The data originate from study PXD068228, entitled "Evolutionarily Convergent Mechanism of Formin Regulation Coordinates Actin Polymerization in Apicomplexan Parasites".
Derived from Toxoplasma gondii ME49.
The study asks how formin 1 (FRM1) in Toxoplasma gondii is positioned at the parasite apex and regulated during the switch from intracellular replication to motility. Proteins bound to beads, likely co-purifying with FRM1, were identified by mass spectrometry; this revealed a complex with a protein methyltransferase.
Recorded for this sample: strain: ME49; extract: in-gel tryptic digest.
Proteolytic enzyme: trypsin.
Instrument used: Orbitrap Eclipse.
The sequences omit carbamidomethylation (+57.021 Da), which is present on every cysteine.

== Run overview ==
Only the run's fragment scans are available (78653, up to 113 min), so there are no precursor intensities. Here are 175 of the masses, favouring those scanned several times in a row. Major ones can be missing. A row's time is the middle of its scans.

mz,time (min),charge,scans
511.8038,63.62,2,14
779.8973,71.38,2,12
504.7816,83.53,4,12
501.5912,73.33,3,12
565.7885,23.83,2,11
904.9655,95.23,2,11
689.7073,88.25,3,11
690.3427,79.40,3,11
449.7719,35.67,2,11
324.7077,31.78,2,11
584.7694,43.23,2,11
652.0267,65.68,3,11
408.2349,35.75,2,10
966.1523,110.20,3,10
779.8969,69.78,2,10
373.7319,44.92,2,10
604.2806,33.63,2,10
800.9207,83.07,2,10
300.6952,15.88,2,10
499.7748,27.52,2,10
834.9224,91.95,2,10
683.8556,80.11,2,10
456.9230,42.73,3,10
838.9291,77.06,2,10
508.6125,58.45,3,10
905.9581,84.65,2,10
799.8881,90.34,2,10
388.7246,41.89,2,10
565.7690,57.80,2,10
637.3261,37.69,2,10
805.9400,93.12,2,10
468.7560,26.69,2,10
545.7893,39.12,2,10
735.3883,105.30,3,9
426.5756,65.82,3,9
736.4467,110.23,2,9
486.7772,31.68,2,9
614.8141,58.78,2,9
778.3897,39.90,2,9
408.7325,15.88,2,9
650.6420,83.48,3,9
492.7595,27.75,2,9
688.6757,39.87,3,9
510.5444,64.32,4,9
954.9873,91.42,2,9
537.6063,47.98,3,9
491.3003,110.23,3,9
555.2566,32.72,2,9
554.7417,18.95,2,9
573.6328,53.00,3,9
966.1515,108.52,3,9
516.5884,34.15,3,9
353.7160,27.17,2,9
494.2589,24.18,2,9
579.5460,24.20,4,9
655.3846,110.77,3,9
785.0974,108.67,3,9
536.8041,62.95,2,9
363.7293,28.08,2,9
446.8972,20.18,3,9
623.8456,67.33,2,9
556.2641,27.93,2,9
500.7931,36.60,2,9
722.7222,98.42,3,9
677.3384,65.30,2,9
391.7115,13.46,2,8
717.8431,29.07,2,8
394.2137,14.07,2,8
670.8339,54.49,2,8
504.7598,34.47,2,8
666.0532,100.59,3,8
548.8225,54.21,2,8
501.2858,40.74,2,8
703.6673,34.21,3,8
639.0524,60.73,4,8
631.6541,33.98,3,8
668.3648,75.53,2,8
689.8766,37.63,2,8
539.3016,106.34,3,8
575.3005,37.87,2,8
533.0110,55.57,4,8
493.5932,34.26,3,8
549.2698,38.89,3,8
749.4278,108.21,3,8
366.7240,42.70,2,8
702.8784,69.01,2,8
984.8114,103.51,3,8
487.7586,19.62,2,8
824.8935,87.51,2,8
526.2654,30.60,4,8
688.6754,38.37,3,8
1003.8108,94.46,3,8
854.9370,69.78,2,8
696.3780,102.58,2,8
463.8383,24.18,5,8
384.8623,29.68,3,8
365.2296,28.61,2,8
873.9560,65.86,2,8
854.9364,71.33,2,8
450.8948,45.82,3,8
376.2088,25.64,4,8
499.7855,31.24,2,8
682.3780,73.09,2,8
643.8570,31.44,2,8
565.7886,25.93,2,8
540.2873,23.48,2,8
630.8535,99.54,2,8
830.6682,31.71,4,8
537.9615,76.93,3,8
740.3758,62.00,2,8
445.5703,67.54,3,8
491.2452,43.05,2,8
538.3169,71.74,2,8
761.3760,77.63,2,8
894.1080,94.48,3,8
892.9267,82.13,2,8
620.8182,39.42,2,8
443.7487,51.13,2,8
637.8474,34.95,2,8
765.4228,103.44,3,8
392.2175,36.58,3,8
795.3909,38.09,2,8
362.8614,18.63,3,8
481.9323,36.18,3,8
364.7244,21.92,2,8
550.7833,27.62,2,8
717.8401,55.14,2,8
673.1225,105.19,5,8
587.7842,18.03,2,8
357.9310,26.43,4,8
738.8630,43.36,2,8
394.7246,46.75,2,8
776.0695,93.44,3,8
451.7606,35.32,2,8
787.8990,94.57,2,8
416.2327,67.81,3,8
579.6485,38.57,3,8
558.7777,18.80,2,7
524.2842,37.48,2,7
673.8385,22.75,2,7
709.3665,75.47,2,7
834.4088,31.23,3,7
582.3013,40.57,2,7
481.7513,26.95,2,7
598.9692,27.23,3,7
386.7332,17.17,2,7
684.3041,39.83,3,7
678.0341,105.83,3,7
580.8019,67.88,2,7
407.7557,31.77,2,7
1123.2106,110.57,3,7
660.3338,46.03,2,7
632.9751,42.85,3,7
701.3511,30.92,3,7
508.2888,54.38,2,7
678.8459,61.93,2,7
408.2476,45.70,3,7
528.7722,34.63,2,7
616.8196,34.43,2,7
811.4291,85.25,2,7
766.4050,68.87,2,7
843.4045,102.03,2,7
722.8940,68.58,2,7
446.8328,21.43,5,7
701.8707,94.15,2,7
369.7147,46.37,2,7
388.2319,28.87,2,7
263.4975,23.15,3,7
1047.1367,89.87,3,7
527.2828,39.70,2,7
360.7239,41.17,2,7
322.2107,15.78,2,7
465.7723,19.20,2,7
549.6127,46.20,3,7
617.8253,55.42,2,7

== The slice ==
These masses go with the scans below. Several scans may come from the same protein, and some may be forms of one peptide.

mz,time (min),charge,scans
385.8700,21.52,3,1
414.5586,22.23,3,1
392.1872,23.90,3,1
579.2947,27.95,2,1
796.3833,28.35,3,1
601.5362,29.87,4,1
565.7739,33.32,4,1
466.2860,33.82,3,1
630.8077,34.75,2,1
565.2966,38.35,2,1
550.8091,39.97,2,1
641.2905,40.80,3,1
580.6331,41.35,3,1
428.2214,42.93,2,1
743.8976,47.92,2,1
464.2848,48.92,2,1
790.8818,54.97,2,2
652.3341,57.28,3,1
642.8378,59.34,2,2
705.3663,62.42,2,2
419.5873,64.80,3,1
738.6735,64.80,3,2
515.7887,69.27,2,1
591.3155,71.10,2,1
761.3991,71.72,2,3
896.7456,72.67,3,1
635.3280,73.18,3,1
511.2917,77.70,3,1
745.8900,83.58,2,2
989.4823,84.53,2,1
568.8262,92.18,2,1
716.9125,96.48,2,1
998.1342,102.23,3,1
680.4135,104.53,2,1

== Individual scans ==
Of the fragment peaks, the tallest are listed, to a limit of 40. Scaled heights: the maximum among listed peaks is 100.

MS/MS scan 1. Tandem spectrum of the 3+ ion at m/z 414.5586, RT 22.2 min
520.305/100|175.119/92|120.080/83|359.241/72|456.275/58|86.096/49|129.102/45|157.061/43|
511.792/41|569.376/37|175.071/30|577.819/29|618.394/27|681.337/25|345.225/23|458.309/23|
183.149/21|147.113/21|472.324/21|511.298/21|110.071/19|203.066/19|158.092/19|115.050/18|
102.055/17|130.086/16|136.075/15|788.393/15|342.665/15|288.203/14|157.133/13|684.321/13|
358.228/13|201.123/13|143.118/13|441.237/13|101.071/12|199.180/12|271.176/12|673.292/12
Labelled peaks:
* 175.119 = y1 +R
* 288.203 = y2 +L
* 359.241 = y3 +A
* 472.324 = y4 +I
* 569.376 = y5 +P
* 456.275 = y8++ +GRE
* 520.305 = y9++ +Q
* 577.819 = y10++ +D
* 203.066 = b2 +SD
* 673.292 = b6
* 158.092 = y1-NH3
* 271.176 = y2-NH3
* 511.298 = y9-H2O++
* 511.792 = y9-NH3++
* 175.071 = a2
* 86.096 = imm L/I
* 101.071 = imm Q
* 102.055 = imm E
Peptide matches: {"SDQGREPIALR": "almost certain, 99%"}
Source protein: AP2 domain transcription factor AP2XII-4 (AP2XII4, A0A125YU40)

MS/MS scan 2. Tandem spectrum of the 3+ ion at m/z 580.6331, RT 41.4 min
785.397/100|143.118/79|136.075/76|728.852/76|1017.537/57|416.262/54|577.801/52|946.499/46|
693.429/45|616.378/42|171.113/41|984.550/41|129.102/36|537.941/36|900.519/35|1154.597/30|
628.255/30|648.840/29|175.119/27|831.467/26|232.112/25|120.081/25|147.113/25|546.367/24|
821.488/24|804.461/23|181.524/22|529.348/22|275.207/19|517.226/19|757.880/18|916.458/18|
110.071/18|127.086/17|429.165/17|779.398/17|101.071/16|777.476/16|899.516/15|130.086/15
Labelled peaks:
* 175.119 = y1 +R
* 416.262 = y4 +AVA
* 529.348 = y5 +L
* 616.378 = y6 +S
* 831.467 = y8 +SQ
* 946.499 = y9 +D
* 1017.537 = y10 +A
* 1154.597 = y11 +H
* 577.801 = y11++
* 648.840 = y13++ +AA
* 728.852 = y14++ +C
* 785.397 = y15++ +L
* 171.113 = b2 +AV
* 143.118 = a2
* 101.071 = imm Q
* 110.071 = imm H
Peptide matches: {"AVLCAAHADSQSLAVAR": "almost certain, 99%"}
Source protein: PHD-finger domain-containing protein (TGME49_241850, S8F497)

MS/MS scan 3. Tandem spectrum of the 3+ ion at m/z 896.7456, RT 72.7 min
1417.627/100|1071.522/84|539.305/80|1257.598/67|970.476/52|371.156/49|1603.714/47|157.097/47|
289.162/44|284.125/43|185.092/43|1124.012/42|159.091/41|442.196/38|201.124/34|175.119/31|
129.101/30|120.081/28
Labelled peaks:
* 175.119 = y1 +R
* 289.162 = y2 +N
* 539.305 = y4 +HI
* 970.476 = y8
* 1071.522 = y9 +T
* 1257.598 = y10 +W
* 1417.627 = y11 +C
* 1603.714 = y13 +SV
* 1124.012 = y19++
* 185.092 = b2 +SP
* 371.156 = b4 +AD
* 442.196 = b5 +A
* 157.097 = a2
* 201.124 = internal LS
* 284.125 = internal PAD
* 159.091 = imm W
Peptide matches: {"SPADAPLSSVCSVCWTSTQDHINR": "highly likely, 90%"}
Source protein: PHD-finger domain-containing protein (TGME49_241850, S8F497)

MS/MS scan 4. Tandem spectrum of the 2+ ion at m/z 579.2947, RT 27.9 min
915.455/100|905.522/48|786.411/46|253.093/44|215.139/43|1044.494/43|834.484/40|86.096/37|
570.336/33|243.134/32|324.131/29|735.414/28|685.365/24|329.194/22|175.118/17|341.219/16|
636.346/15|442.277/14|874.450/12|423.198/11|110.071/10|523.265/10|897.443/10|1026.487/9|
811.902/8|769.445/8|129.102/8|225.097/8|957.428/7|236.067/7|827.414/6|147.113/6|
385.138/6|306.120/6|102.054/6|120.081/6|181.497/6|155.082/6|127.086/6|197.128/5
Labelled peaks:
* 175.118 = y1 +R
* 329.194 = y3 +GP
* 442.277 = y4 +L
* 570.336 = y6 +GA
* 685.365 = y7 +D
* 786.411 = y8 +T
* 915.455 = y9 +E
* 1044.494 = y10 +E
* 243.134 = b2 +IE
* 897.443 = y9-H2O
* 1026.487 = y10-H2O
* 215.139 = a2
* 127.086 = internal GP-CO
* 155.082 = internal GP
* 86.096 = imm L/I
* 102.054 = imm E
Peptide matches: {"IEETDGALGPR": "almost certain, 99%"}
Source protein: PHD-finger domain-containing protein (TGME49_241850, S8F497)
Probably co-isolated: DHAVVIGQYR/2 at m/z 579.31, with b2 253.093, b3 324.131, b4 423.198, y4 523.265, y5 636.346, y6 735.414, y7 834.484, y8 905.522

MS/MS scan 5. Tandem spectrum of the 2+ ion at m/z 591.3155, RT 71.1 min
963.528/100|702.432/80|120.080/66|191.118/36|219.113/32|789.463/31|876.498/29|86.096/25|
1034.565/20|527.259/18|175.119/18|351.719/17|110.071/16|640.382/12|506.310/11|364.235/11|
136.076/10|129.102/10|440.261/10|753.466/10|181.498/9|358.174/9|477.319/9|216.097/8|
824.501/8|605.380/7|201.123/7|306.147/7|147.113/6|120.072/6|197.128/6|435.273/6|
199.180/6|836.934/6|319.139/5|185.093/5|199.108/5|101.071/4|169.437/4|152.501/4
Labelled peaks:
* 175.119 = y1 +R
* 435.273 = y3 +FL
* 506.310 = y4 +A
* 605.380 = y5 +V
* 702.432 = y6 +P
* 351.719 = y6++
* 789.463 = y7 +S
* 876.498 = y8 +S
* 963.528 = y9 +S
* 1034.565 = y10 +A
* 219.113 = b2 +FA
* 306.147 = b3 +S
* 191.118 = a2
* 185.093 = internal SP
* 197.128 = internal PV
* 86.096 = imm L/I
* 120.080 = imm F
Peptide matches: {"FASSSPVAFLR": "highly likely, 90%"}
Source protein: AP2 domain transcription factor AP2XII-4 (AP2XII4, A0A125YU40)

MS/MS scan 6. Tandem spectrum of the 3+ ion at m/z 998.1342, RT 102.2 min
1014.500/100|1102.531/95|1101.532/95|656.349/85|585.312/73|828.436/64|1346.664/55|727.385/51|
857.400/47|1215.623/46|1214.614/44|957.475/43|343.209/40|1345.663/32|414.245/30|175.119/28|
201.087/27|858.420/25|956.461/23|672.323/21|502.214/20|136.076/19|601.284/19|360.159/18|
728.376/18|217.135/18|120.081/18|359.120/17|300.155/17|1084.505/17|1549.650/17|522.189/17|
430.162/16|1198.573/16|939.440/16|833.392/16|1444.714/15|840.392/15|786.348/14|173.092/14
Labelled peaks:
* 175.119 = y1 +R
* 343.209 = y3 +PA
* 414.245 = y4 +A
* 585.312 = y6 +GN
* 656.349 = y7 +A
* 727.385 = y8 +A
* 828.436 = y9 +T
* 957.475 = y10 +E
* 1014.500 = y11 +G
* 1101.532 = y12 +S
* 1214.614 = y13 +L
* 1345.663 = y14 +M
* 1444.714 = y15 +V
* 201.087 = b2 +AE
* 300.155 = b3 +V
* 502.214 = b5 +SD
* 601.284 = b6 +V
* 672.323 = b7 +A
* 857.400 = b9 +NA
* 956.461 = b10 +V
* 1084.505 = y12-NH3
* 939.440 = b10-NH3
* 173.092 = a2
* 359.120 = internal DGAD
* 136.076 = imm Y
* 1102.531 = y12 13C
* 1215.623 = y13 13C
Peptide matches: {"AEVSDVANAVYDGADAVMLSGETAAGNAPAR": "almost certain, 99%"}
Source protein: pyruvate kinase (PYKII, A0A125YUJ7)

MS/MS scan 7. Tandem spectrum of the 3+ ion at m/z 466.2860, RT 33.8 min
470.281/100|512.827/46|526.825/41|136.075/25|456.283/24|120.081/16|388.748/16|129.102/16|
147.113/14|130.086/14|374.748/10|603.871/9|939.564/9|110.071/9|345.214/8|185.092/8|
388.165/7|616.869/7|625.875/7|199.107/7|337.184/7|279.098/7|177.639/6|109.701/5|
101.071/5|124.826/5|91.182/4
Labelled peaks:
* 147.113 = y1 +K
* 345.214 = y3 +PT
* 388.748 = b7++
* 939.564 = b8 +Y
* 470.281 = b8++
* 526.825 = b9++ +I
* 625.875 = b11++ +PT
* 129.102 = y1-H2O
* 130.086 = y1-NH3
* 616.869 = b11-H2O++
* 199.107 = internal PT
* 136.075 = imm Y
Peptide matches: {"RRPLGPVYIPTK": "highly likely, 90%"}
Source protein: AP2 domain transcription factor AP2XII-4 (AP2XII4, A0A125YU40)

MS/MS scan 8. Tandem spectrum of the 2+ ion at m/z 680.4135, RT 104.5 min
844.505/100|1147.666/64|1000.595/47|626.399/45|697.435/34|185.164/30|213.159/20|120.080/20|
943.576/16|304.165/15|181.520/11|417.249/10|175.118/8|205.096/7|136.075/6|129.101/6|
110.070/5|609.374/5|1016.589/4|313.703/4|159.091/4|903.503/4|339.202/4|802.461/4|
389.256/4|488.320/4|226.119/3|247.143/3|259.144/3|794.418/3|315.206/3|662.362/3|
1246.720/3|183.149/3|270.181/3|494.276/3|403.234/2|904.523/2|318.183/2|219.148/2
Labelled peaks:
* 175.118 = y1 +R
* 626.399 = y5
* 697.435 = y6 +A
* 844.505 = y7 +F
* 943.576 = y8 +V
* 1000.595 = y9 +G
* 1147.666 = y10 +F
* 1246.720 = y11 +V
* 213.159 = b2 +LV
* 417.249 = b4 +FG
* 609.374 = y5-NH3
* 185.164 = a2
* 389.256 = a4
* 205.096 = internal FG
* 219.148 = internal VF-CO
* 226.119 = internal PQ
* 247.143 = internal VF
* 304.165 = internal VFG
* 318.183 = internal VFA
* 339.202 = internal PQL
* 403.234 = internal VFGV
* 120.080 = imm F
Peptide matches: {"LVFGVFAPQLLR": "almost certain, 99%"}
Source protein: PHD-finger domain-containing protein (TGME49_241850, S8F497)

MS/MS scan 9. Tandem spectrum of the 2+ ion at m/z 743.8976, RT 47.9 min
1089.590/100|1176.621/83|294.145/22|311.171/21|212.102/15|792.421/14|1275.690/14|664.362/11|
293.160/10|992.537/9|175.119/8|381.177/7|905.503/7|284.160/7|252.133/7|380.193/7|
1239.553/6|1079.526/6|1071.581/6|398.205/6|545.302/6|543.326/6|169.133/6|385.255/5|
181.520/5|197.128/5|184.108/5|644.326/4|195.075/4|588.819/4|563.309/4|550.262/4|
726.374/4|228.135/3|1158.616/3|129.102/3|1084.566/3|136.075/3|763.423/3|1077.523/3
Labelled peaks:
* 175.119 = y1 +R
* 563.309 = y5
* 664.362 = y6 +T
* 792.421 = y7 +Q
* 905.503 = y8 +L
* 992.537 = y9 +S
* 1089.590 = y10 +P
* 545.302 = y10++
* 1176.621 = y11 +S
* 588.819 = y11++
* 1275.690 = y12 +V
* 212.102 = b2 +NP
* 311.171 = b3 +V
* 398.205 = b4 +S
* 1071.581 = y10-H2O
* 1158.616 = y11-H2O
* 195.075 = b2-NH3
* 293.160 = b3-H2O
* 294.145 = b3-NH3
* 380.193 = b4-H2O
* 381.177 = b4-NH3
* 184.108 = a2
* 169.133 = internal PV-CO
* 197.128 = internal PV
* 284.160 = internal PVS
Peptide matches: {"NPVSPSLQTSSLTR": "almost certain, 99%"}
Source protein: PHD-finger domain-containing protein (TGME49_241850, S8F497)

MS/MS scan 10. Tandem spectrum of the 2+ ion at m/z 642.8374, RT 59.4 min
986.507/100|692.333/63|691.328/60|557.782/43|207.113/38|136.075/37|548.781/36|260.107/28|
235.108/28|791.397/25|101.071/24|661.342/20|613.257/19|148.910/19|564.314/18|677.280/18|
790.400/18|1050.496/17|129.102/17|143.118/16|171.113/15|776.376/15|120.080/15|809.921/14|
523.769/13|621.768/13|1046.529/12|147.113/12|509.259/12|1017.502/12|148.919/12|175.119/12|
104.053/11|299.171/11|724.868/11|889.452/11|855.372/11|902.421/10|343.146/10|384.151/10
Labelled peaks:
* 175.119 = y1 +R
* 661.342 = y6
* 776.376 = y7 +D
* 889.452 = y8 +L
* 986.507 = y9 +P
* 557.782 = y10++ +Q
* 171.113 = b2 +AV
* 299.171 = b3 +Q
* 548.781 = y10-H2O++
* 143.118 = a2
* 101.071 = imm Q
Peptide matches: {"AVQPLDSAAAWR": "almost certain, 99%"}
Source protein: PHD-finger domain-containing protein (TGME49_241850, S8F497)

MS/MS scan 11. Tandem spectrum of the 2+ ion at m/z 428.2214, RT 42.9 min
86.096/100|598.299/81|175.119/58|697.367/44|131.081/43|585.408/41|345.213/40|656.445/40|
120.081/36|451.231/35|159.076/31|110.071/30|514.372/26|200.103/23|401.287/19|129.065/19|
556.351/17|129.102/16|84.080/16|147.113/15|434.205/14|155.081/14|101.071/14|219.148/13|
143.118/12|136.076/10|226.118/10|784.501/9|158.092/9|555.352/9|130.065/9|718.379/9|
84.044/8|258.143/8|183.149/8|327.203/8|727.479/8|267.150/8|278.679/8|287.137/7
Labelled peaks:
* 175.119 = y1 +R
* 451.231 = y3 +FE
* 598.299 = y4 +F
* 697.367 = y5 +V
* 159.076 = b2 +SA
* 258.143 = b3 +V
* 158.092 = y1-NH3
* 287.137 = y2-NH3
* 434.205 = y3-NH3
* 131.081 = a2
* 84.044 = imm E-H2O
* 120.081 = imm F
Peptide matches: {"SAVFFER": "almost certain, 99%"}
Source protein: PHD-finger domain-containing protein (TGME49_241850, S8F497)

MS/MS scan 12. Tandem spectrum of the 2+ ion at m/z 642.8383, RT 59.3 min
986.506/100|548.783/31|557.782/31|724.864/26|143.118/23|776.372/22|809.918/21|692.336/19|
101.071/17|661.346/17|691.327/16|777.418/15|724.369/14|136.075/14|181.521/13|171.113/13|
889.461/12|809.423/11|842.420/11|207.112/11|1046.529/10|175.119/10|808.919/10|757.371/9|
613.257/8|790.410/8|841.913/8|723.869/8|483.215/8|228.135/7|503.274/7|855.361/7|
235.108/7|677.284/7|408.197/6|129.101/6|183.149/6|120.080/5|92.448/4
Same precursor as scan 10 and at about the same time. Shared peaks include that scan's b2, y1, y6, y7, y8, y9 and y10++.
Labelled peaks:
* 175.119 = y1 +R
* 503.274 = y4 +AAW
* 661.346 = y6 +SA
* 776.372 = y7 +D
* 889.461 = y8 +L
* 986.506 = y9 +P
* 557.782 = y10++ +Q
* 171.113 = b2 +AV
* 548.783 = y10-H2O++
* 143.118 = a2
* 228.135 = internal VQ
* 101.071 = imm Q
Peptide matches: {"AVQPLDSAAAWR": "almost certain, 99%"}
Source protein: PHD-finger domain-containing protein (TGME49_241850, S8F497)

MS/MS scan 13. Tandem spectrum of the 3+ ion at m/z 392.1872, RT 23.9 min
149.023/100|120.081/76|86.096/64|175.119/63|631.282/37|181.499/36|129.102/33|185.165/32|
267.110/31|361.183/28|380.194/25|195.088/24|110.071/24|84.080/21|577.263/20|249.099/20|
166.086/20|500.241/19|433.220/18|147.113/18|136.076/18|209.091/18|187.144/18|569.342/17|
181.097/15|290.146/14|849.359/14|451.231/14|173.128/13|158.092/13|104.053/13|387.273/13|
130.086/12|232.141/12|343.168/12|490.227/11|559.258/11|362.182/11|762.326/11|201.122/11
Labelled peaks:
* 175.119 = y1 +R
* 290.146 = y2 +D
* 361.183 = y3 +A
* 181.097 = y3++
* 490.227 = y4 +E
* 577.263 = y5 +S
* 267.110 = b2 +EH
* 380.194 = b3 +L
* 451.231 = b4 +A
* 343.168 = b6++ +FS
* 158.092 = y1-NH3
* 249.099 = b2-H2O
* 362.182 = b3-H2O
* 433.220 = b4-H2O
* 86.096 = imm L/I
* 110.071 = imm H
* 120.081 = imm F
Peptide matches: {"EHLAFSEADR": "almost certain, 99%"}
Source protein: pyruvate kinase (PYKII, A0A125YUJ7)

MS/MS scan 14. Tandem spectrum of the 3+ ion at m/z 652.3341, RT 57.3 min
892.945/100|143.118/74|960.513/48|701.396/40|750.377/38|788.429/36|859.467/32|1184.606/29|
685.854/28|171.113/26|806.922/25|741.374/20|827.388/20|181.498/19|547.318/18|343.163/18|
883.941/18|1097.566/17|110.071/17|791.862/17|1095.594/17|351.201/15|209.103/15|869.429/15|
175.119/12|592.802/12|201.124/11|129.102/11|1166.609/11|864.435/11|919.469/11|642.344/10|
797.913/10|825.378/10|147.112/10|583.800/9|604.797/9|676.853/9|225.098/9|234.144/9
Labelled peaks:
* 175.119 = y1 +R
* 547.318 = y5
* 701.396 = y7 +PG
* 351.201 = y7++
* 788.429 = y8 +S
* 859.467 = y9 +A
* 960.513 = y10 +T
* 1097.566 = y11 +H
* 1184.606 = y12 +S
* 592.802 = y12++
* 642.344 = y13++ +V
* 685.854 = y14++ +S
* 750.377 = y15++ +E
* 806.922 = y16++ +I
* 864.435 = y17++ +D
* 892.945 = y18++ +G
* 171.113 = b2 +GL
* 343.163 = b4 +GD
* 791.862 = b17++
* 1166.609 = y12-H2O
* 583.800 = y12-H2O++
* 676.853 = y14-H2O++
* 741.374 = y15-H2O++
* 797.913 = y16-H2O++
* 883.941 = y18-H2O++
* 143.118 = a2
* 225.098 = internal SH
* 110.071 = imm H
Peptide matches: {"GLGDIESVSHTASPGSSVVR": "almost certain, 99%"}
Source protein: pyruvate kinase (PYKII, A0A125YUJ7)

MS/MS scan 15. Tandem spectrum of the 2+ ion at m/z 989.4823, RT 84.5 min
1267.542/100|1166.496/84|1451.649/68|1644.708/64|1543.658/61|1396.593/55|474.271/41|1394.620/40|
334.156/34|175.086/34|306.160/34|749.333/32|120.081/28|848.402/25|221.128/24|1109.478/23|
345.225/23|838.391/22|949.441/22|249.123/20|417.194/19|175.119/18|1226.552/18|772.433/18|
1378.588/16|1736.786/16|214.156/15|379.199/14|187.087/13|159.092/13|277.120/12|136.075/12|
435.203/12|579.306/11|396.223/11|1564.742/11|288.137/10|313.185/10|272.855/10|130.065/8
Labelled peaks:
* 175.119 = y1 +R
* 838.391 = y6
* 1226.552 = y9 +SWD
* 1394.620 = y11 +PA
* 1451.649 = y12 +G
* 1564.742 = y13 +I
* 1736.786 = y15 +AT
* 313.185 = b3 +QIA
* 396.223 = b4-H2O
* 214.156 = a2
* 136.075 = imm Y
* 159.092 = imm W
Peptide matches: {"QIATIGPASWDYEEIER": "almost certain, 99%"}
Source protein: pyruvate kinase (PYKII, A0A125YUJ7)

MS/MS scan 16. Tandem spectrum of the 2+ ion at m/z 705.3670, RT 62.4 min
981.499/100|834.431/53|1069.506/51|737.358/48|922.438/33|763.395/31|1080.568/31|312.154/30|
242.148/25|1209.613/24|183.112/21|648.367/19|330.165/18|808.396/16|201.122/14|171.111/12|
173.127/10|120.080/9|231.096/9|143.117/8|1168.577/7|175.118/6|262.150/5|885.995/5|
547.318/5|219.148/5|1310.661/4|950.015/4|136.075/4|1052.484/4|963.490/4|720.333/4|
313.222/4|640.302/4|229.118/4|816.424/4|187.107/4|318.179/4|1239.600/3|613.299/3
Labelled peaks:
* 175.118 = y1 +R
* 262.150 = y2 +S
* 547.318 = y5 +TAL
* 648.367 = y6 +T
* 763.395 = y7 +D
* 834.431 = y8 +A
* 981.499 = y9 +F
* 1080.568 = y10 +V
* 1209.613 = y11 +E
* 1310.661 = y12 +T
* 201.122 = b2 +VT
* 330.165 = b3 +E
* 816.424 = y8-H2O
* 963.490 = y9-H2O
* 183.112 = b2-H2O
* 312.154 = b3-H2O
* 173.127 = a2
* 229.118 = internal EV
* 231.096 = internal TE
* 318.179 = internal VFA
* 120.080 = imm F
Peptide matches: {"VTEVFADTTALSR": "almost certain, 99%"}
Source protein: pyruvate kinase (PYKII, A0A125YUJ7)

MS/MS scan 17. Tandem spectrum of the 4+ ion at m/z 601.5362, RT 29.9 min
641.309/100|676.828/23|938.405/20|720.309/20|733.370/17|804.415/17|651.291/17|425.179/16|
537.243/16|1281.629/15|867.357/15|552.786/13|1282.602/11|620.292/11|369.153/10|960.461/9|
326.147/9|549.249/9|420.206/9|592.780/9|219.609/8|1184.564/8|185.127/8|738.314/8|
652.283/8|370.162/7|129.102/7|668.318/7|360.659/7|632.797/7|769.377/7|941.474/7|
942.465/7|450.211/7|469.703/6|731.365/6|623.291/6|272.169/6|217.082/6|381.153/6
Labelled peaks:
* 420.206 = y4
* 549.249 = y5 +E
* 620.292 = y6 +A
* 733.370 = y7 +L
* 804.415 = y8 +A
* 941.474 = y9 +H
* 1184.564 = y12 +GGE
* 592.780 = y12++
* 1281.629 = y13 +P
* 641.309 = y13++
* 676.828 = y14++ +A
* 369.153 = b4
* 537.243 = b6 +PA
* 651.291 = b8 +GG
* 326.147 = b8++
* 738.314 = b9 +S
* 867.357 = b10 +E
* 938.405 = b11 +A
* 469.703 = b11++
* 129.102 = y1-H2O
* 632.797 = y13-NH3++
* 668.318 = y14-NH3++
* 960.461 = y21-H2O++
* 720.309 = b9-H2O
* 360.659 = b9-H2O++
* 425.179 = b10-H2O++
* 623.291 = a8
* 185.127 = internal AL
* 217.082 = internal SE
* 381.153 = internal GGEH
Peptide matches: {"HGSSPAGGSEALAPGGEHALAEGSEK": "almost certain, 99%"}
Source protein: AP2 domain transcription factor AP2XII-4 (AP2XII4, A0A125YU40)

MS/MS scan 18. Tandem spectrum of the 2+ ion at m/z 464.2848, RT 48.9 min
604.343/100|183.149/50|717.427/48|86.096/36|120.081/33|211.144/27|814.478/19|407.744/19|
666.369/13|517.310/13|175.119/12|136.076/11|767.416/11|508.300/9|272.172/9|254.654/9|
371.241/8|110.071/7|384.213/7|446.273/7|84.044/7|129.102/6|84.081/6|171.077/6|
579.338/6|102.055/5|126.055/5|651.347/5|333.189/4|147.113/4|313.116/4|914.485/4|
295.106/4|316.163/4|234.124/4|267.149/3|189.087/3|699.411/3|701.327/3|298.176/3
Labelled peaks:
* 175.119 = y1 +R
* 333.189 = y3 +SA
* 446.273 = y4 +L
* 517.310 = y5 +A
* 604.343 = y6 +S
* 717.427 = y7 +I
* 814.478 = y8 +P
* 407.744 = y8++
* 211.144 = b2 +LP
* 316.163 = y3-NH3
* 699.411 = y7-H2O
* 183.149 = a2
* 298.176 = internal PIS
* 86.096 = imm L/I
Peptide matches: {"LPISALSAR": "almost certain, 99%"}
Source protein: pyruvate kinase (PYKII, A0A125YUJ7)
Probably co-isolated: ESNFFTSAHVPR/3 at m/z 464.56, with y2 272.172, y3 371.241, y4 508.300, y5 579.338, y6 666.369, y7 767.416, y8 914.485

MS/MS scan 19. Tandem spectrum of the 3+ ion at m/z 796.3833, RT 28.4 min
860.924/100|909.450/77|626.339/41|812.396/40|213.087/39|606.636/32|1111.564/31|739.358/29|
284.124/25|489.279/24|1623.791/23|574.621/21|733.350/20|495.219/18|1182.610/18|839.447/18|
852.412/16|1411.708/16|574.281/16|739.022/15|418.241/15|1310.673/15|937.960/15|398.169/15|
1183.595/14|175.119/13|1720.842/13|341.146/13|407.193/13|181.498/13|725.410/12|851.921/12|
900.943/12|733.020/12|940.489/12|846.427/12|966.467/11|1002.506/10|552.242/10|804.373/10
Labelled peaks:
* 175.119 = y1 +R
* 418.241 = y4 +AAT
* 489.279 = y5 +A
* 626.339 = y6 +H
* 725.410 = y7 +V
* 839.447 = y8 +N
* 940.489 = y9 +T
* 1111.564 = y11 +GN
* 1182.610 = y12 +A
* 1310.673 = y14 +GA
* 1411.708 = y15 +T
* 1623.791 = y17 +PD
* 812.396 = y17++
* 1720.842 = y18 +P
* 860.924 = y18++
* 909.450 = y19++ +P
* 937.960 = y20++ +G
* 966.467 = y21++ +G
* 739.022 = y24+++ +PDA
* 851.921 = y18-H2O++
* 852.412 = y18-NH3++
* 900.943 = y19-NH3++
* 495.219 = b6-H2O
* 552.242 = b7-H2O
* 213.087 = internal PD
* 284.124 = internal PDA
* 341.146 = internal PDAG
* 398.169 = internal PDAGG
* 407.193 = internal PPPD
* 739.358 = y24+++ 13C
Peptide matches: {"ATPDAGGPPPDTGAAGNTNVHAAATR": "almost certain, 99%"}
Source protein: PHD-finger domain-containing protein (TGME49_241850, S8F497)

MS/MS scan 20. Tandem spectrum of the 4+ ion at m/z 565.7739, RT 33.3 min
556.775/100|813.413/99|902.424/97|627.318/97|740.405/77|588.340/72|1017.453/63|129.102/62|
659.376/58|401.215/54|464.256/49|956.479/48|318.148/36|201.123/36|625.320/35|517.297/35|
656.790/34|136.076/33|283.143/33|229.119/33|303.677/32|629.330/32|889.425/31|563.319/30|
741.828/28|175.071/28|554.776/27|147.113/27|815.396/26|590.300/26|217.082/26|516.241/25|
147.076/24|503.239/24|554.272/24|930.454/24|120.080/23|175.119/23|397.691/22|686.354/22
Labelled peaks:
* 147.113 = y1 +K
* 517.297 = y5
* 588.340 = y6 +A
* 659.376 = y7 +A
* 656.790 = b12++
* 129.102 = y1-H2O
* 201.123 = y2-NH3
* 283.143 = b3-H2O
* 741.828 = b14-H2O++
Peptide matches: {"DGKEEAENARPDTSTAADALAK": "about even, 60%", "none of these": "about even, 40%"}
Source protein: PHD-finger domain-containing protein (TGME49_241850, S8F497), if the peptide is right

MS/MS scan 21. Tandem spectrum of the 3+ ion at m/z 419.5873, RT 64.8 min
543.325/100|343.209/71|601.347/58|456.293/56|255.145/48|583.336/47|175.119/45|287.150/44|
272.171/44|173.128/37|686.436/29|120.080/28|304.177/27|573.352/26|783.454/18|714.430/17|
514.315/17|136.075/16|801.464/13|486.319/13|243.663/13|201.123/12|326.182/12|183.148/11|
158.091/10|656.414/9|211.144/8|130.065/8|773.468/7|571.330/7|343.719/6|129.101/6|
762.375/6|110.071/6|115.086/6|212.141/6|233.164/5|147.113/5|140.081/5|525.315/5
Labelled peaks:
* 175.119 = y1 +R
* 272.171 = y2 +P
* 343.209 = y3 +A
* 456.293 = y4 +L
* 543.325 = y5 +S
* 656.414 = y6 +L
* 304.177 = b2 +FR
* 514.315 = b4 +PL
* 601.347 = b5 +S
* 714.430 = b6 +L
* 801.464 = b7 +S
* 158.091 = y1-NH3
* 255.145 = y2-NH3
* 326.182 = y3-NH3
* 525.315 = y5-H2O
* 287.150 = b2-NH3
* 583.336 = b5-H2O
* 783.454 = b7-H2O
* 486.319 = a4
* 573.352 = a5
* 686.436 = a6
* 773.468 = a7
* 173.128 = internal LS-CO
* 183.148 = internal PL-CO
* 201.123 = internal LS
* 211.144 = internal PL
* 120.080 = imm F
Peptide matches: {"FRPLSLSLAPR": "almost certain, 99%"}
Source protein: PHD-finger domain-containing protein (TGME49_241850, S8F497)

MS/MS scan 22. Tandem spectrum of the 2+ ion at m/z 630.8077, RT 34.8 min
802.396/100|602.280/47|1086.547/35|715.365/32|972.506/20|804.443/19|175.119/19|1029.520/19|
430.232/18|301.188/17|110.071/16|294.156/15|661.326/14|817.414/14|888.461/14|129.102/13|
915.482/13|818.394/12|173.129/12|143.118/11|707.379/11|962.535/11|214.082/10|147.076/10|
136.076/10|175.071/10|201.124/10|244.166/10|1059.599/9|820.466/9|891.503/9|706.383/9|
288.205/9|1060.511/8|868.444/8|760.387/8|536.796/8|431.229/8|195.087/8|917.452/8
Labelled peaks:
* 244.166 = y2 +PK
* 301.188 = y3 +G
* 430.232 = y4 +E
* 602.280 = y6 +GD
* 715.365 = y7 +L
* 802.396 = y8 +S
* 915.482 = y9 +L
* 972.506 = y10 +G
* 1029.520 = y11 +G
* 1086.547 = y12 +G
* 175.071 = b2 +SS
* 129.102 = y1-H2O
* 214.082 = b3-H2O
* 147.076 = a2
* 173.129 = internal LS-CO
* 201.124 = internal LS
Peptide matches: {"SSGGGLSLGDEGPK": "almost certain, 99%"}
Source protein: PHD-finger domain-containing protein (TGME49_241850, S8F497)

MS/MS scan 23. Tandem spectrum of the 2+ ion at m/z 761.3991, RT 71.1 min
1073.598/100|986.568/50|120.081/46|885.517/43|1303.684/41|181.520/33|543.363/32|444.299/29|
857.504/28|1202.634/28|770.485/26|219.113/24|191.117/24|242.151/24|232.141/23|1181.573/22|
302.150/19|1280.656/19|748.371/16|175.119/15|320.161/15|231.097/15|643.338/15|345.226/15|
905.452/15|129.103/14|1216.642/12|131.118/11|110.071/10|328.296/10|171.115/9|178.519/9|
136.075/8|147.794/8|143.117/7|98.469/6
Labelled peaks:
* 175.119 = y1 +R
* 232.141 = y2 +G
* 345.226 = y3 +L
* 444.299 = y4 +V
* 543.363 = y5 +V
* 770.485 = y7 +NL
* 885.517 = y8 +D
* 986.568 = y9 +T
* 1073.598 = y10 +S
* 1202.634 = y11 +E
* 1303.684 = y12 +T
* 219.113 = b2 +FA
* 320.161 = b3 +T
* 643.338 = y12-H2O++
* 302.150 = b3-H2O
* 191.117 = a2
* 231.097 = internal TE
* 120.081 = imm F
Peptide matches: {"FATESTDNLVVLGR": "almost certain, 99%"}
Source protein: pyruvate kinase (PYKII, A0A125YUJ7)

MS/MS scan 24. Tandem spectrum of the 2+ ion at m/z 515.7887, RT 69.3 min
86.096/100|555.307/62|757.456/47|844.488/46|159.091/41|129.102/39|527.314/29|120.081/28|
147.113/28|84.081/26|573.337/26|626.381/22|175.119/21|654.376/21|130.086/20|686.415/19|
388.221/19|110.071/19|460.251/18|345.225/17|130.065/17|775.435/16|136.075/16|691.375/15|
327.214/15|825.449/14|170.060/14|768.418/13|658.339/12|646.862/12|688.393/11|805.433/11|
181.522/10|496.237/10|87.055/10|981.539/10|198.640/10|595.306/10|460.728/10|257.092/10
Labelled peaks:
* 175.119 = y1 +R
* 345.225 = y3 +AV
* 460.251 = y4 +D
* 573.337 = y5 +I
* 686.415 = y6 +L
* 757.456 = y7 +A
* 844.488 = y8 +S
* 327.214 = y3-H2O
* 86.096 = imm L/I
* 159.091 = imm W
Peptide matches: {"WSALIDAVR": "almost certain, 99%"}
Source protein: PHD-finger domain-containing protein (TGME49_241850, S8F497)

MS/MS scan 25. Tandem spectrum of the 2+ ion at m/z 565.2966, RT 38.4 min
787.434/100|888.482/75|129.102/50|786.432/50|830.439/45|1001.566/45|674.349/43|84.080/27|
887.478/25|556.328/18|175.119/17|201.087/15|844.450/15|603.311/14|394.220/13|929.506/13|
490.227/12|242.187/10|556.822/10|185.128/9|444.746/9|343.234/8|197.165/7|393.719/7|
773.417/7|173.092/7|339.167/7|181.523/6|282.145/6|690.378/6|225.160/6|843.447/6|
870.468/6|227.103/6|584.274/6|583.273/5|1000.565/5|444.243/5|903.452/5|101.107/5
Labelled peaks:
* 175.119 = y1 +R
* 490.227 = y4 +GEE
* 603.311 = y5 +L
* 674.349 = y6 +A
* 773.417 = y7 +V
* 830.439 = y8 +G
* 929.506 = y9 +V
* 201.087 = b2 +EA
* 282.145 = b3-H2O
* 339.167 = b4-H2O
* 173.092 = a2
Peptide matches: {"EAVGVALGEER": "almost certain, 99%"}
Source protein: PHD-finger domain-containing protein (TGME49_241850, S8F497)
Probably co-isolated: KLTPCQLLR/2 at m/z 564.83, with b2 242.187, b3 343.234, y6 786.432, y7 887.478, y8 1000.565

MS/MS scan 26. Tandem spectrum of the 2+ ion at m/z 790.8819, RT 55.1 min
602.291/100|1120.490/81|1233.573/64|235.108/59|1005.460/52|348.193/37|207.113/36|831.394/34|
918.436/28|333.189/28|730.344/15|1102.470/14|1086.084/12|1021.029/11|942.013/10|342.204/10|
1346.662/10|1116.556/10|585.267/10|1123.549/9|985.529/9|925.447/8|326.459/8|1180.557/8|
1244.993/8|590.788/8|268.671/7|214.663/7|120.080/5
Labelled peaks:
* 333.189 = y3 +ASR
* 602.291 = y6 +PGD
* 730.344 = y7 +Q
* 831.394 = y8 +T
* 918.436 = y9 +S
* 1005.460 = y10 +S
* 1120.490 = y11 +D
* 1233.573 = y12 +L
* 1346.662 = y13 +I
* 235.108 = b2 +SF
* 348.193 = b3 +I
* 585.267 = y6-NH3
* 1102.470 = y11-H2O
* 207.113 = a2
* 342.204 = internal ILD
* 120.080 = imm F
Peptide matches: {"SFILDSSTQPGDASR": "almost certain, 99%"}
Source protein: pyruvate kinase (PYKII, A0A125YUJ7)

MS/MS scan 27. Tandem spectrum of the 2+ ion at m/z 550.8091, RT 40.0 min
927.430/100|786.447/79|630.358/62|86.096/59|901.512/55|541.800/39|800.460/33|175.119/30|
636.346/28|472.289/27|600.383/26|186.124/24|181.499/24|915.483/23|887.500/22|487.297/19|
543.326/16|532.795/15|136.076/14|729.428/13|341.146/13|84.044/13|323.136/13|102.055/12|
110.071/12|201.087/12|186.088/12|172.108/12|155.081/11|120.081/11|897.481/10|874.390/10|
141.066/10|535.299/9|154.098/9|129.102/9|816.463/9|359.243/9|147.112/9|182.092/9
Labelled peaks:
* 175.119 = y1 +R
* 472.289 = y4 +PSL
* 543.326 = y5 +A
* 630.358 = y6 +S
* 800.460 = y8 +GL
* 901.512 = y9 +T
* 182.092 = b2-H2O
* 341.146 = b4-NH3
* 172.108 = a2
* 541.800 = p-H2O++
* 84.044 = imm Q-NH3
* 86.096 = imm L/I
Peptide matches: {"QATGLSAPSLR": "almost certain, 99%"}
Source protein: PHD-finger domain-containing protein (TGME49_241850, S8F497)

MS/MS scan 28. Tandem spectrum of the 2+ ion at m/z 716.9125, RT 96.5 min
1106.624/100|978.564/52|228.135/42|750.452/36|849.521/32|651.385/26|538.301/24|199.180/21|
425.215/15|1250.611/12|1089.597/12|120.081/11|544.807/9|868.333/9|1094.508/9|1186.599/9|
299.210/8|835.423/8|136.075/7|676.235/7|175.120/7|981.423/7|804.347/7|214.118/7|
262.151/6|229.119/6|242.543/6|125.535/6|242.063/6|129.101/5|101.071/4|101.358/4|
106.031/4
Labelled peaks:
* 175.120 = y1 +R
* 262.151 = y2 +S
* 425.215 = y3 +Y
* 538.301 = y4 +L
* 651.385 = y5 +L
* 750.452 = y6 +V
* 849.521 = y7 +V
* 978.564 = y8 +E
* 1106.624 = y9 +Q
* 228.135 = b3 +GGL
* 1089.597 = y9-NH3
* 544.807 = y9-H2O++
* 229.119 = internal EV
* 101.071 = imm Q
* 136.075 = imm Y
Peptide matches: {"GGLVQEVVLLYSR": "almost certain, 99%"}
Source protein: PHD-finger domain-containing protein (TGME49_241850, S8F497)

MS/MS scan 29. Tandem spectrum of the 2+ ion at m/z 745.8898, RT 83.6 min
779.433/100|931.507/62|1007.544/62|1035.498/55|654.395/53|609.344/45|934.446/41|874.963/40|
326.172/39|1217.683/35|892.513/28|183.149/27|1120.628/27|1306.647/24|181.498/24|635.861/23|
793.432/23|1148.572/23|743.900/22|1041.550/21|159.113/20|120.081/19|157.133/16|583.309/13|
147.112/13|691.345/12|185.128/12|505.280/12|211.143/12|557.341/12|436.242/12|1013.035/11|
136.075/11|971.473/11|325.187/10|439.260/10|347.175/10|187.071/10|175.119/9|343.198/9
Labelled peaks:
* 147.112 = y1 +K
* 436.242 = y4 +TST
* 583.309 = y5 +F
* 779.433 = y7 +PV
* 892.513 = y8 +L
* 1007.544 = y9 +D
* 1120.628 = y10 +L
* 1217.683 = y11 +P
* 609.344 = y11++
* 326.172 = internal PLD
* 120.081 = imm F
Peptide matches: {"SGEPLDLPVFTSTK": "almost certain, 99%"}
Source protein: pyruvate kinase (PYKII, A0A125YUJ7)
Probably co-isolated: ALGTLTGWADCVVK/2 at m/z 745.89, with b2 185.128, b4 343.198, y4 505.280, y6 691.345, y8 934.446, y9 1035.498, y12 1306.647

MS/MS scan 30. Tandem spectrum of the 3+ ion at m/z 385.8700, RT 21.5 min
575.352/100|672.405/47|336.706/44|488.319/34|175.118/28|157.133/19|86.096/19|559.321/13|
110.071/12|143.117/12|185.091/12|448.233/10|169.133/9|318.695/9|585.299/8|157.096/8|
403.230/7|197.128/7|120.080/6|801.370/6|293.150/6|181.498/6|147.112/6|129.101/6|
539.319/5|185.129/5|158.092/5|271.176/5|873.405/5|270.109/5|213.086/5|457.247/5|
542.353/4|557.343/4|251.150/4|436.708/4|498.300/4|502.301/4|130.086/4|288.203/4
Labelled peaks:
* 175.118 = y1 +R
* 448.233 = y3 +LC
* 585.299 = y4 +H
* 293.150 = y4++
* 801.370 = y6 +SE
* 436.708 = y7++ +A
* 185.129 = b2 +AL
* 158.092 = y1-NH3
* 157.133 = a2
* 86.096 = imm L/I
* 110.071 = imm H
Peptide matches: {"ALVASEHLCR": "almost certain, 99%"}
Source protein: PHD-finger domain-containing protein (TGME49_241850, S8F497)

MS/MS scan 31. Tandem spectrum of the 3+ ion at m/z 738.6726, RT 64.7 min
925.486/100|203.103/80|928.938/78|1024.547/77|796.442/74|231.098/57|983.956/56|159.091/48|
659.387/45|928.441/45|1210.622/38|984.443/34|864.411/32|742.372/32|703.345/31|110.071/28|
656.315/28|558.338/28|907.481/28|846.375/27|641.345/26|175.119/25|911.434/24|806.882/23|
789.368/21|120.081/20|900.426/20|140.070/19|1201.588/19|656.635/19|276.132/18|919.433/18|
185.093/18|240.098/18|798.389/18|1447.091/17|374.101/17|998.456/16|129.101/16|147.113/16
Labelled peaks:
* 175.119 = y1 +R
* 558.338 = y6
* 659.387 = y7 +T
* 796.442 = y8 +H
* 925.486 = y9 +E
* 1024.547 = y10 +V
* 1210.622 = y11 +W
* 641.345 = y12++ +A
* 742.372 = y14++ +SD
* 806.882 = y15++ +E
* 864.411 = y16++ +D
* 928.441 = y18++ +GA
* 231.098 = b2 +TE
* 907.481 = y9-H2O
* 798.389 = y15-NH3++
* 919.433 = y18-H2O++
* 983.956 = y19-NH3++
* 203.103 = a2
* 110.071 = imm H
* 159.091 = imm W
* 928.938 = y18++ 13C
Peptide matches: {"TEQGADESDAWVEHTAAAVAR": "almost certain, 99%"}
Source protein: pyruvate kinase (PYKII, A0A125YUJ7)

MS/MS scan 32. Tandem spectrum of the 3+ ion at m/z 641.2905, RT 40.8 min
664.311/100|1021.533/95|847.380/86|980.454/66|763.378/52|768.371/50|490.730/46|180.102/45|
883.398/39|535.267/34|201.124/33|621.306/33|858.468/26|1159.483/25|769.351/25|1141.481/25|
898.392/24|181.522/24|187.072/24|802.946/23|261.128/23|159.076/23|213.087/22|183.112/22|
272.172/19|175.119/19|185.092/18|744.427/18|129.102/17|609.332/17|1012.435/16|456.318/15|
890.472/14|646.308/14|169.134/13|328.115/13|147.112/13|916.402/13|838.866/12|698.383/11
Labelled peaks:
* 175.119 = y1 +R
* 535.267 = y4 +CLS
* 664.311 = y5 +E
* 763.378 = y6 +V
* 847.380 = y14++
* 916.402 = b8
* 1159.483 = b10 +NE
* 838.866 = y14-NH3++
* 769.351 = b7-H2O
* 898.392 = b8-H2O
* 1012.435 = b9-H2O
* 1141.481 = b10-H2O
* 201.124 = a2
Peptide matches: {"EVGTRDEENEVECLSR": "highly likely, 90%"}
Source protein: PHD-finger domain-containing protein (TGME49_241850, S8F497)

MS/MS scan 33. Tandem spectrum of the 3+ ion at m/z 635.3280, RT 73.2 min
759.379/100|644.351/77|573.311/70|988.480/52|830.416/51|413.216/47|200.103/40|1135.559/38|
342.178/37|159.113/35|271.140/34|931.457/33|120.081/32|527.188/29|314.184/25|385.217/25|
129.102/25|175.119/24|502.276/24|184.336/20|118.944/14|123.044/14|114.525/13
Labelled peaks:
* 175.119 = y1 +R
* 502.276 = y4 +QQA
* 573.311 = y5 +A
* 644.351 = y6 +A
* 759.379 = y7 +D
* 830.416 = y8 +A
* 931.457 = y9 +T
* 988.480 = y10 +G
* 1135.559 = y11 +F
* 200.103 = b3 +AGA
* 271.140 = b4 +A
* 342.178 = b5 +A
* 413.216 = b6 +A
* 314.184 = a5
* 385.217 = a6
* 120.081 = imm F
Peptide matches: {"AGAAAAIAATFGTADAAQQAR": "almost certain, 99%"}
Source protein: PHD-finger domain-containing protein (TGME49_241850, S8F497)

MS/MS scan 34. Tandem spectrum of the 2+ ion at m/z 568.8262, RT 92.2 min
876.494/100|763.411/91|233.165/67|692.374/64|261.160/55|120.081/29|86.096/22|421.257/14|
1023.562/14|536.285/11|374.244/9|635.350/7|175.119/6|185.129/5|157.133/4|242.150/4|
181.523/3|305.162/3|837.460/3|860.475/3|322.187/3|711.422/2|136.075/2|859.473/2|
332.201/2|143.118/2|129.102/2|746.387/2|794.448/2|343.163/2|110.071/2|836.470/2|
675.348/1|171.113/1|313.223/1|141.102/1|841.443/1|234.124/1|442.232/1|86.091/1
Labelled peaks:
* 175.119 = y1 +R
* 322.187 = y2 +F
* 421.257 = y3 +V
* 536.285 = y4 +D
* 635.350 = y5 +V
* 692.374 = y6 +G
* 763.411 = y7 +A
* 876.494 = y8 +L
* 1023.562 = y9 +F
* 261.160 = b2 +LF
* 374.244 = b3 +L
* 305.162 = y2-NH3
* 675.348 = y6-NH3
* 746.387 = y7-NH3
* 859.473 = y8-NH3
* 233.165 = a2
* 157.133 = internal LA-CO
* 185.129 = internal LA
* 242.150 = internal LAG
* 343.163 = internal AGVD
* 86.096 = imm L/I
* 120.081 = imm F
Peptide matches: {"LFLAGVDVFR": "almost certain, 99%"}
Source protein: pyruvate kinase (PYKII, A0A125YUJ7)

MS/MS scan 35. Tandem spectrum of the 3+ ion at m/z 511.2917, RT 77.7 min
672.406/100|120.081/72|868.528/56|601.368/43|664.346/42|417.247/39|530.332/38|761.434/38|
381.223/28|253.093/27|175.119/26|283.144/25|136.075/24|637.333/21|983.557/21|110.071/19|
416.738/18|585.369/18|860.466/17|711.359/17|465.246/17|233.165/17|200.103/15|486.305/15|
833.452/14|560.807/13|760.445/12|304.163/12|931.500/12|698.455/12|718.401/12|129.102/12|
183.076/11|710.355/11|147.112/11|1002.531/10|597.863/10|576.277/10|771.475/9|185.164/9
Labelled peaks:
* 175.119 = y1 +R
* 304.163 = y2 +E
* 417.247 = y3 +L
* 530.332 = y4 +L
* 601.368 = y5 +A
* 672.406 = y6 +A
* 771.475 = y7 +V
* 868.528 = y8 +P
* 983.557 = y9 +D
* 560.807 = y10++ +H
* 200.103 = b2 +AQ
* 664.346 = b6
* 860.466 = b8 +PV
* 931.500 = b9 +A
* 1002.531 = b10 +A
* 183.076 = b2-NH3
* 253.093 = internal HD
* 465.246 = internal LVHD
* 110.071 = imm H
Peptide matches: {"AQLVHDPVAALLER": "almost certain, 99%"}
Source protein: PHD-finger domain-containing protein (TGME49_241850, S8F497)

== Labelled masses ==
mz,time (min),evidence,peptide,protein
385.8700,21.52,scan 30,ALVASEHLCR,PHD-finger domain-containing protein (S8F497)
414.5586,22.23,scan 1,SDQGREPIALR,AP2XII4
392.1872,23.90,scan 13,EHLAFSEADR,PYKII
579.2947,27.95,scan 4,IEETDGALGPR,PHD-finger domain-containing protein (S8F497)
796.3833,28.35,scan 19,ATPDAGGPPPDTGAAGNTNVHAAATR,PHD-finger domain-containing protein (S8F497)
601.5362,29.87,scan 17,HGSSPAGGSEALAPGGEHALAEGSEK,AP2XII4
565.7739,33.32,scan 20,DGKEEAENARPDTSTAADALAK (uncertain),"PHD-finger domain-containing protein (S8F497), if the peptide is right"
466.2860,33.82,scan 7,RRPLGPVYIPTK,AP2XII4
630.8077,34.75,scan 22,SSGGGLSLGDEGPK,PHD-finger domain-containing protein (S8F497)
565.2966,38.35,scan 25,EAVGVALGEER,PHD-finger domain-containing protein (S8F497)
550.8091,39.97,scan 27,QATGLSAPSLR,PHD-finger domain-containing protein (S8F497)
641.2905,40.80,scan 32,EVGTRDEENEVECLSR,PHD-finger domain-containing protein (S8F497)
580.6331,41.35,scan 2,AVLCAAHADSQSLAVAR,PHD-finger domain-containing protein (S8F497)
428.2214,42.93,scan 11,SAVFFER,PHD-finger domain-containing protein (S8F497)
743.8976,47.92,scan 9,NPVSPSLQTSSLTR,PHD-finger domain-containing protein (S8F497)
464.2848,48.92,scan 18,LPISALSAR,PYKII
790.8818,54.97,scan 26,SFILDSSTQPGDASR,PYKII
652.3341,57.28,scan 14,GLGDIESVSHTASPGSSVVR,PYKII
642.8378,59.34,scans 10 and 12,AVQPLDSAAAWR,PHD-finger domain-containing protein (S8F497)
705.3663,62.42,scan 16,VTEVFADTTALSR,PYKII
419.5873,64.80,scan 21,FRPLSLSLAPR,PHD-finger domain-containing protein (S8F497)
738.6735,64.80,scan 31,TEQGADESDAWVEHTAAAVAR,PYKII
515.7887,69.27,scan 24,WSALIDAVR,PHD-finger domain-containing protein (S8F497)
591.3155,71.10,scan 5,FASSSPVAFLR,AP2XII4
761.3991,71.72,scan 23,FATESTDNLVVLGR,PYKII
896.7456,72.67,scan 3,SPADAPLSSVCSVCWTSTQDHINR,PHD-finger domain-containing protein (S8F497)
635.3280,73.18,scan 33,AGAAAAIAATFGTADAAQQAR,PHD-finger domain-containing protein (S8F497)
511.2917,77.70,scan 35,AQLVHDPVAALLER,PHD-finger domain-containing protein (S8F497)
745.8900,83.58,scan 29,SGEPLDLPVFTSTK,PYKII
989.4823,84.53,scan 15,QIATIGPASWDYEEIER,PYKII
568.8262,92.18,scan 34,LFLAGVDVFR,PYKII
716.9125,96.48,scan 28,GGLVQEVVLLYSR,PHD-finger domain-containing protein (S8F497)
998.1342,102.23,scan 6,AEVSDVANAVYDGADAVMLSGETAAGNAPAR,PYKII
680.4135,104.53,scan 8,LVFGVFAPQLLR,PHD-finger domain-containing protein (S8F497)

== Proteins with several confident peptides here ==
- Scans 1, 5, 7 and 17: 4 peptides of AP2 domain transcription factor AP2XII-4 (AP2XII4, A0A125YU40). These scans cover residues 2909-2920, 3130-3155, 3202-3212 and 3672-3682 of its 3837 residues.
- Scans 2, 3, 4, 8, 9, 10, 11, 12, 19, 21, 22, 24, 25, 27, 28, 30, 32, 33 and 35: 18 peptides of PHD-finger domain-containing protein (TGME49_241850, S8F497). These scans cover residues 923-936, 945-969, 1174-1186, 1233-1248, 1324-1340, 1615-1640, 1656-1667, 1677-1686, 1844-1854, 1992-2005, 2346-2356, 2728-2736, 2890-2913, 2943-2963, 3053-3059, 3899-3909 and 4160-4171 of its 4533 residues. Scan 20 may belong here too.
- Scans 6, 13, 14, 15, 16, 18, 23, 26, 29, 31 and 34: 11 peptides of pyruvate kinase (PYKII, A0A125YUJ7). These scans cover residues 337-377, 434-448, 477-509, 536-544, 698-728, 812-821, 835-855 and 942-955 of its 987 residues.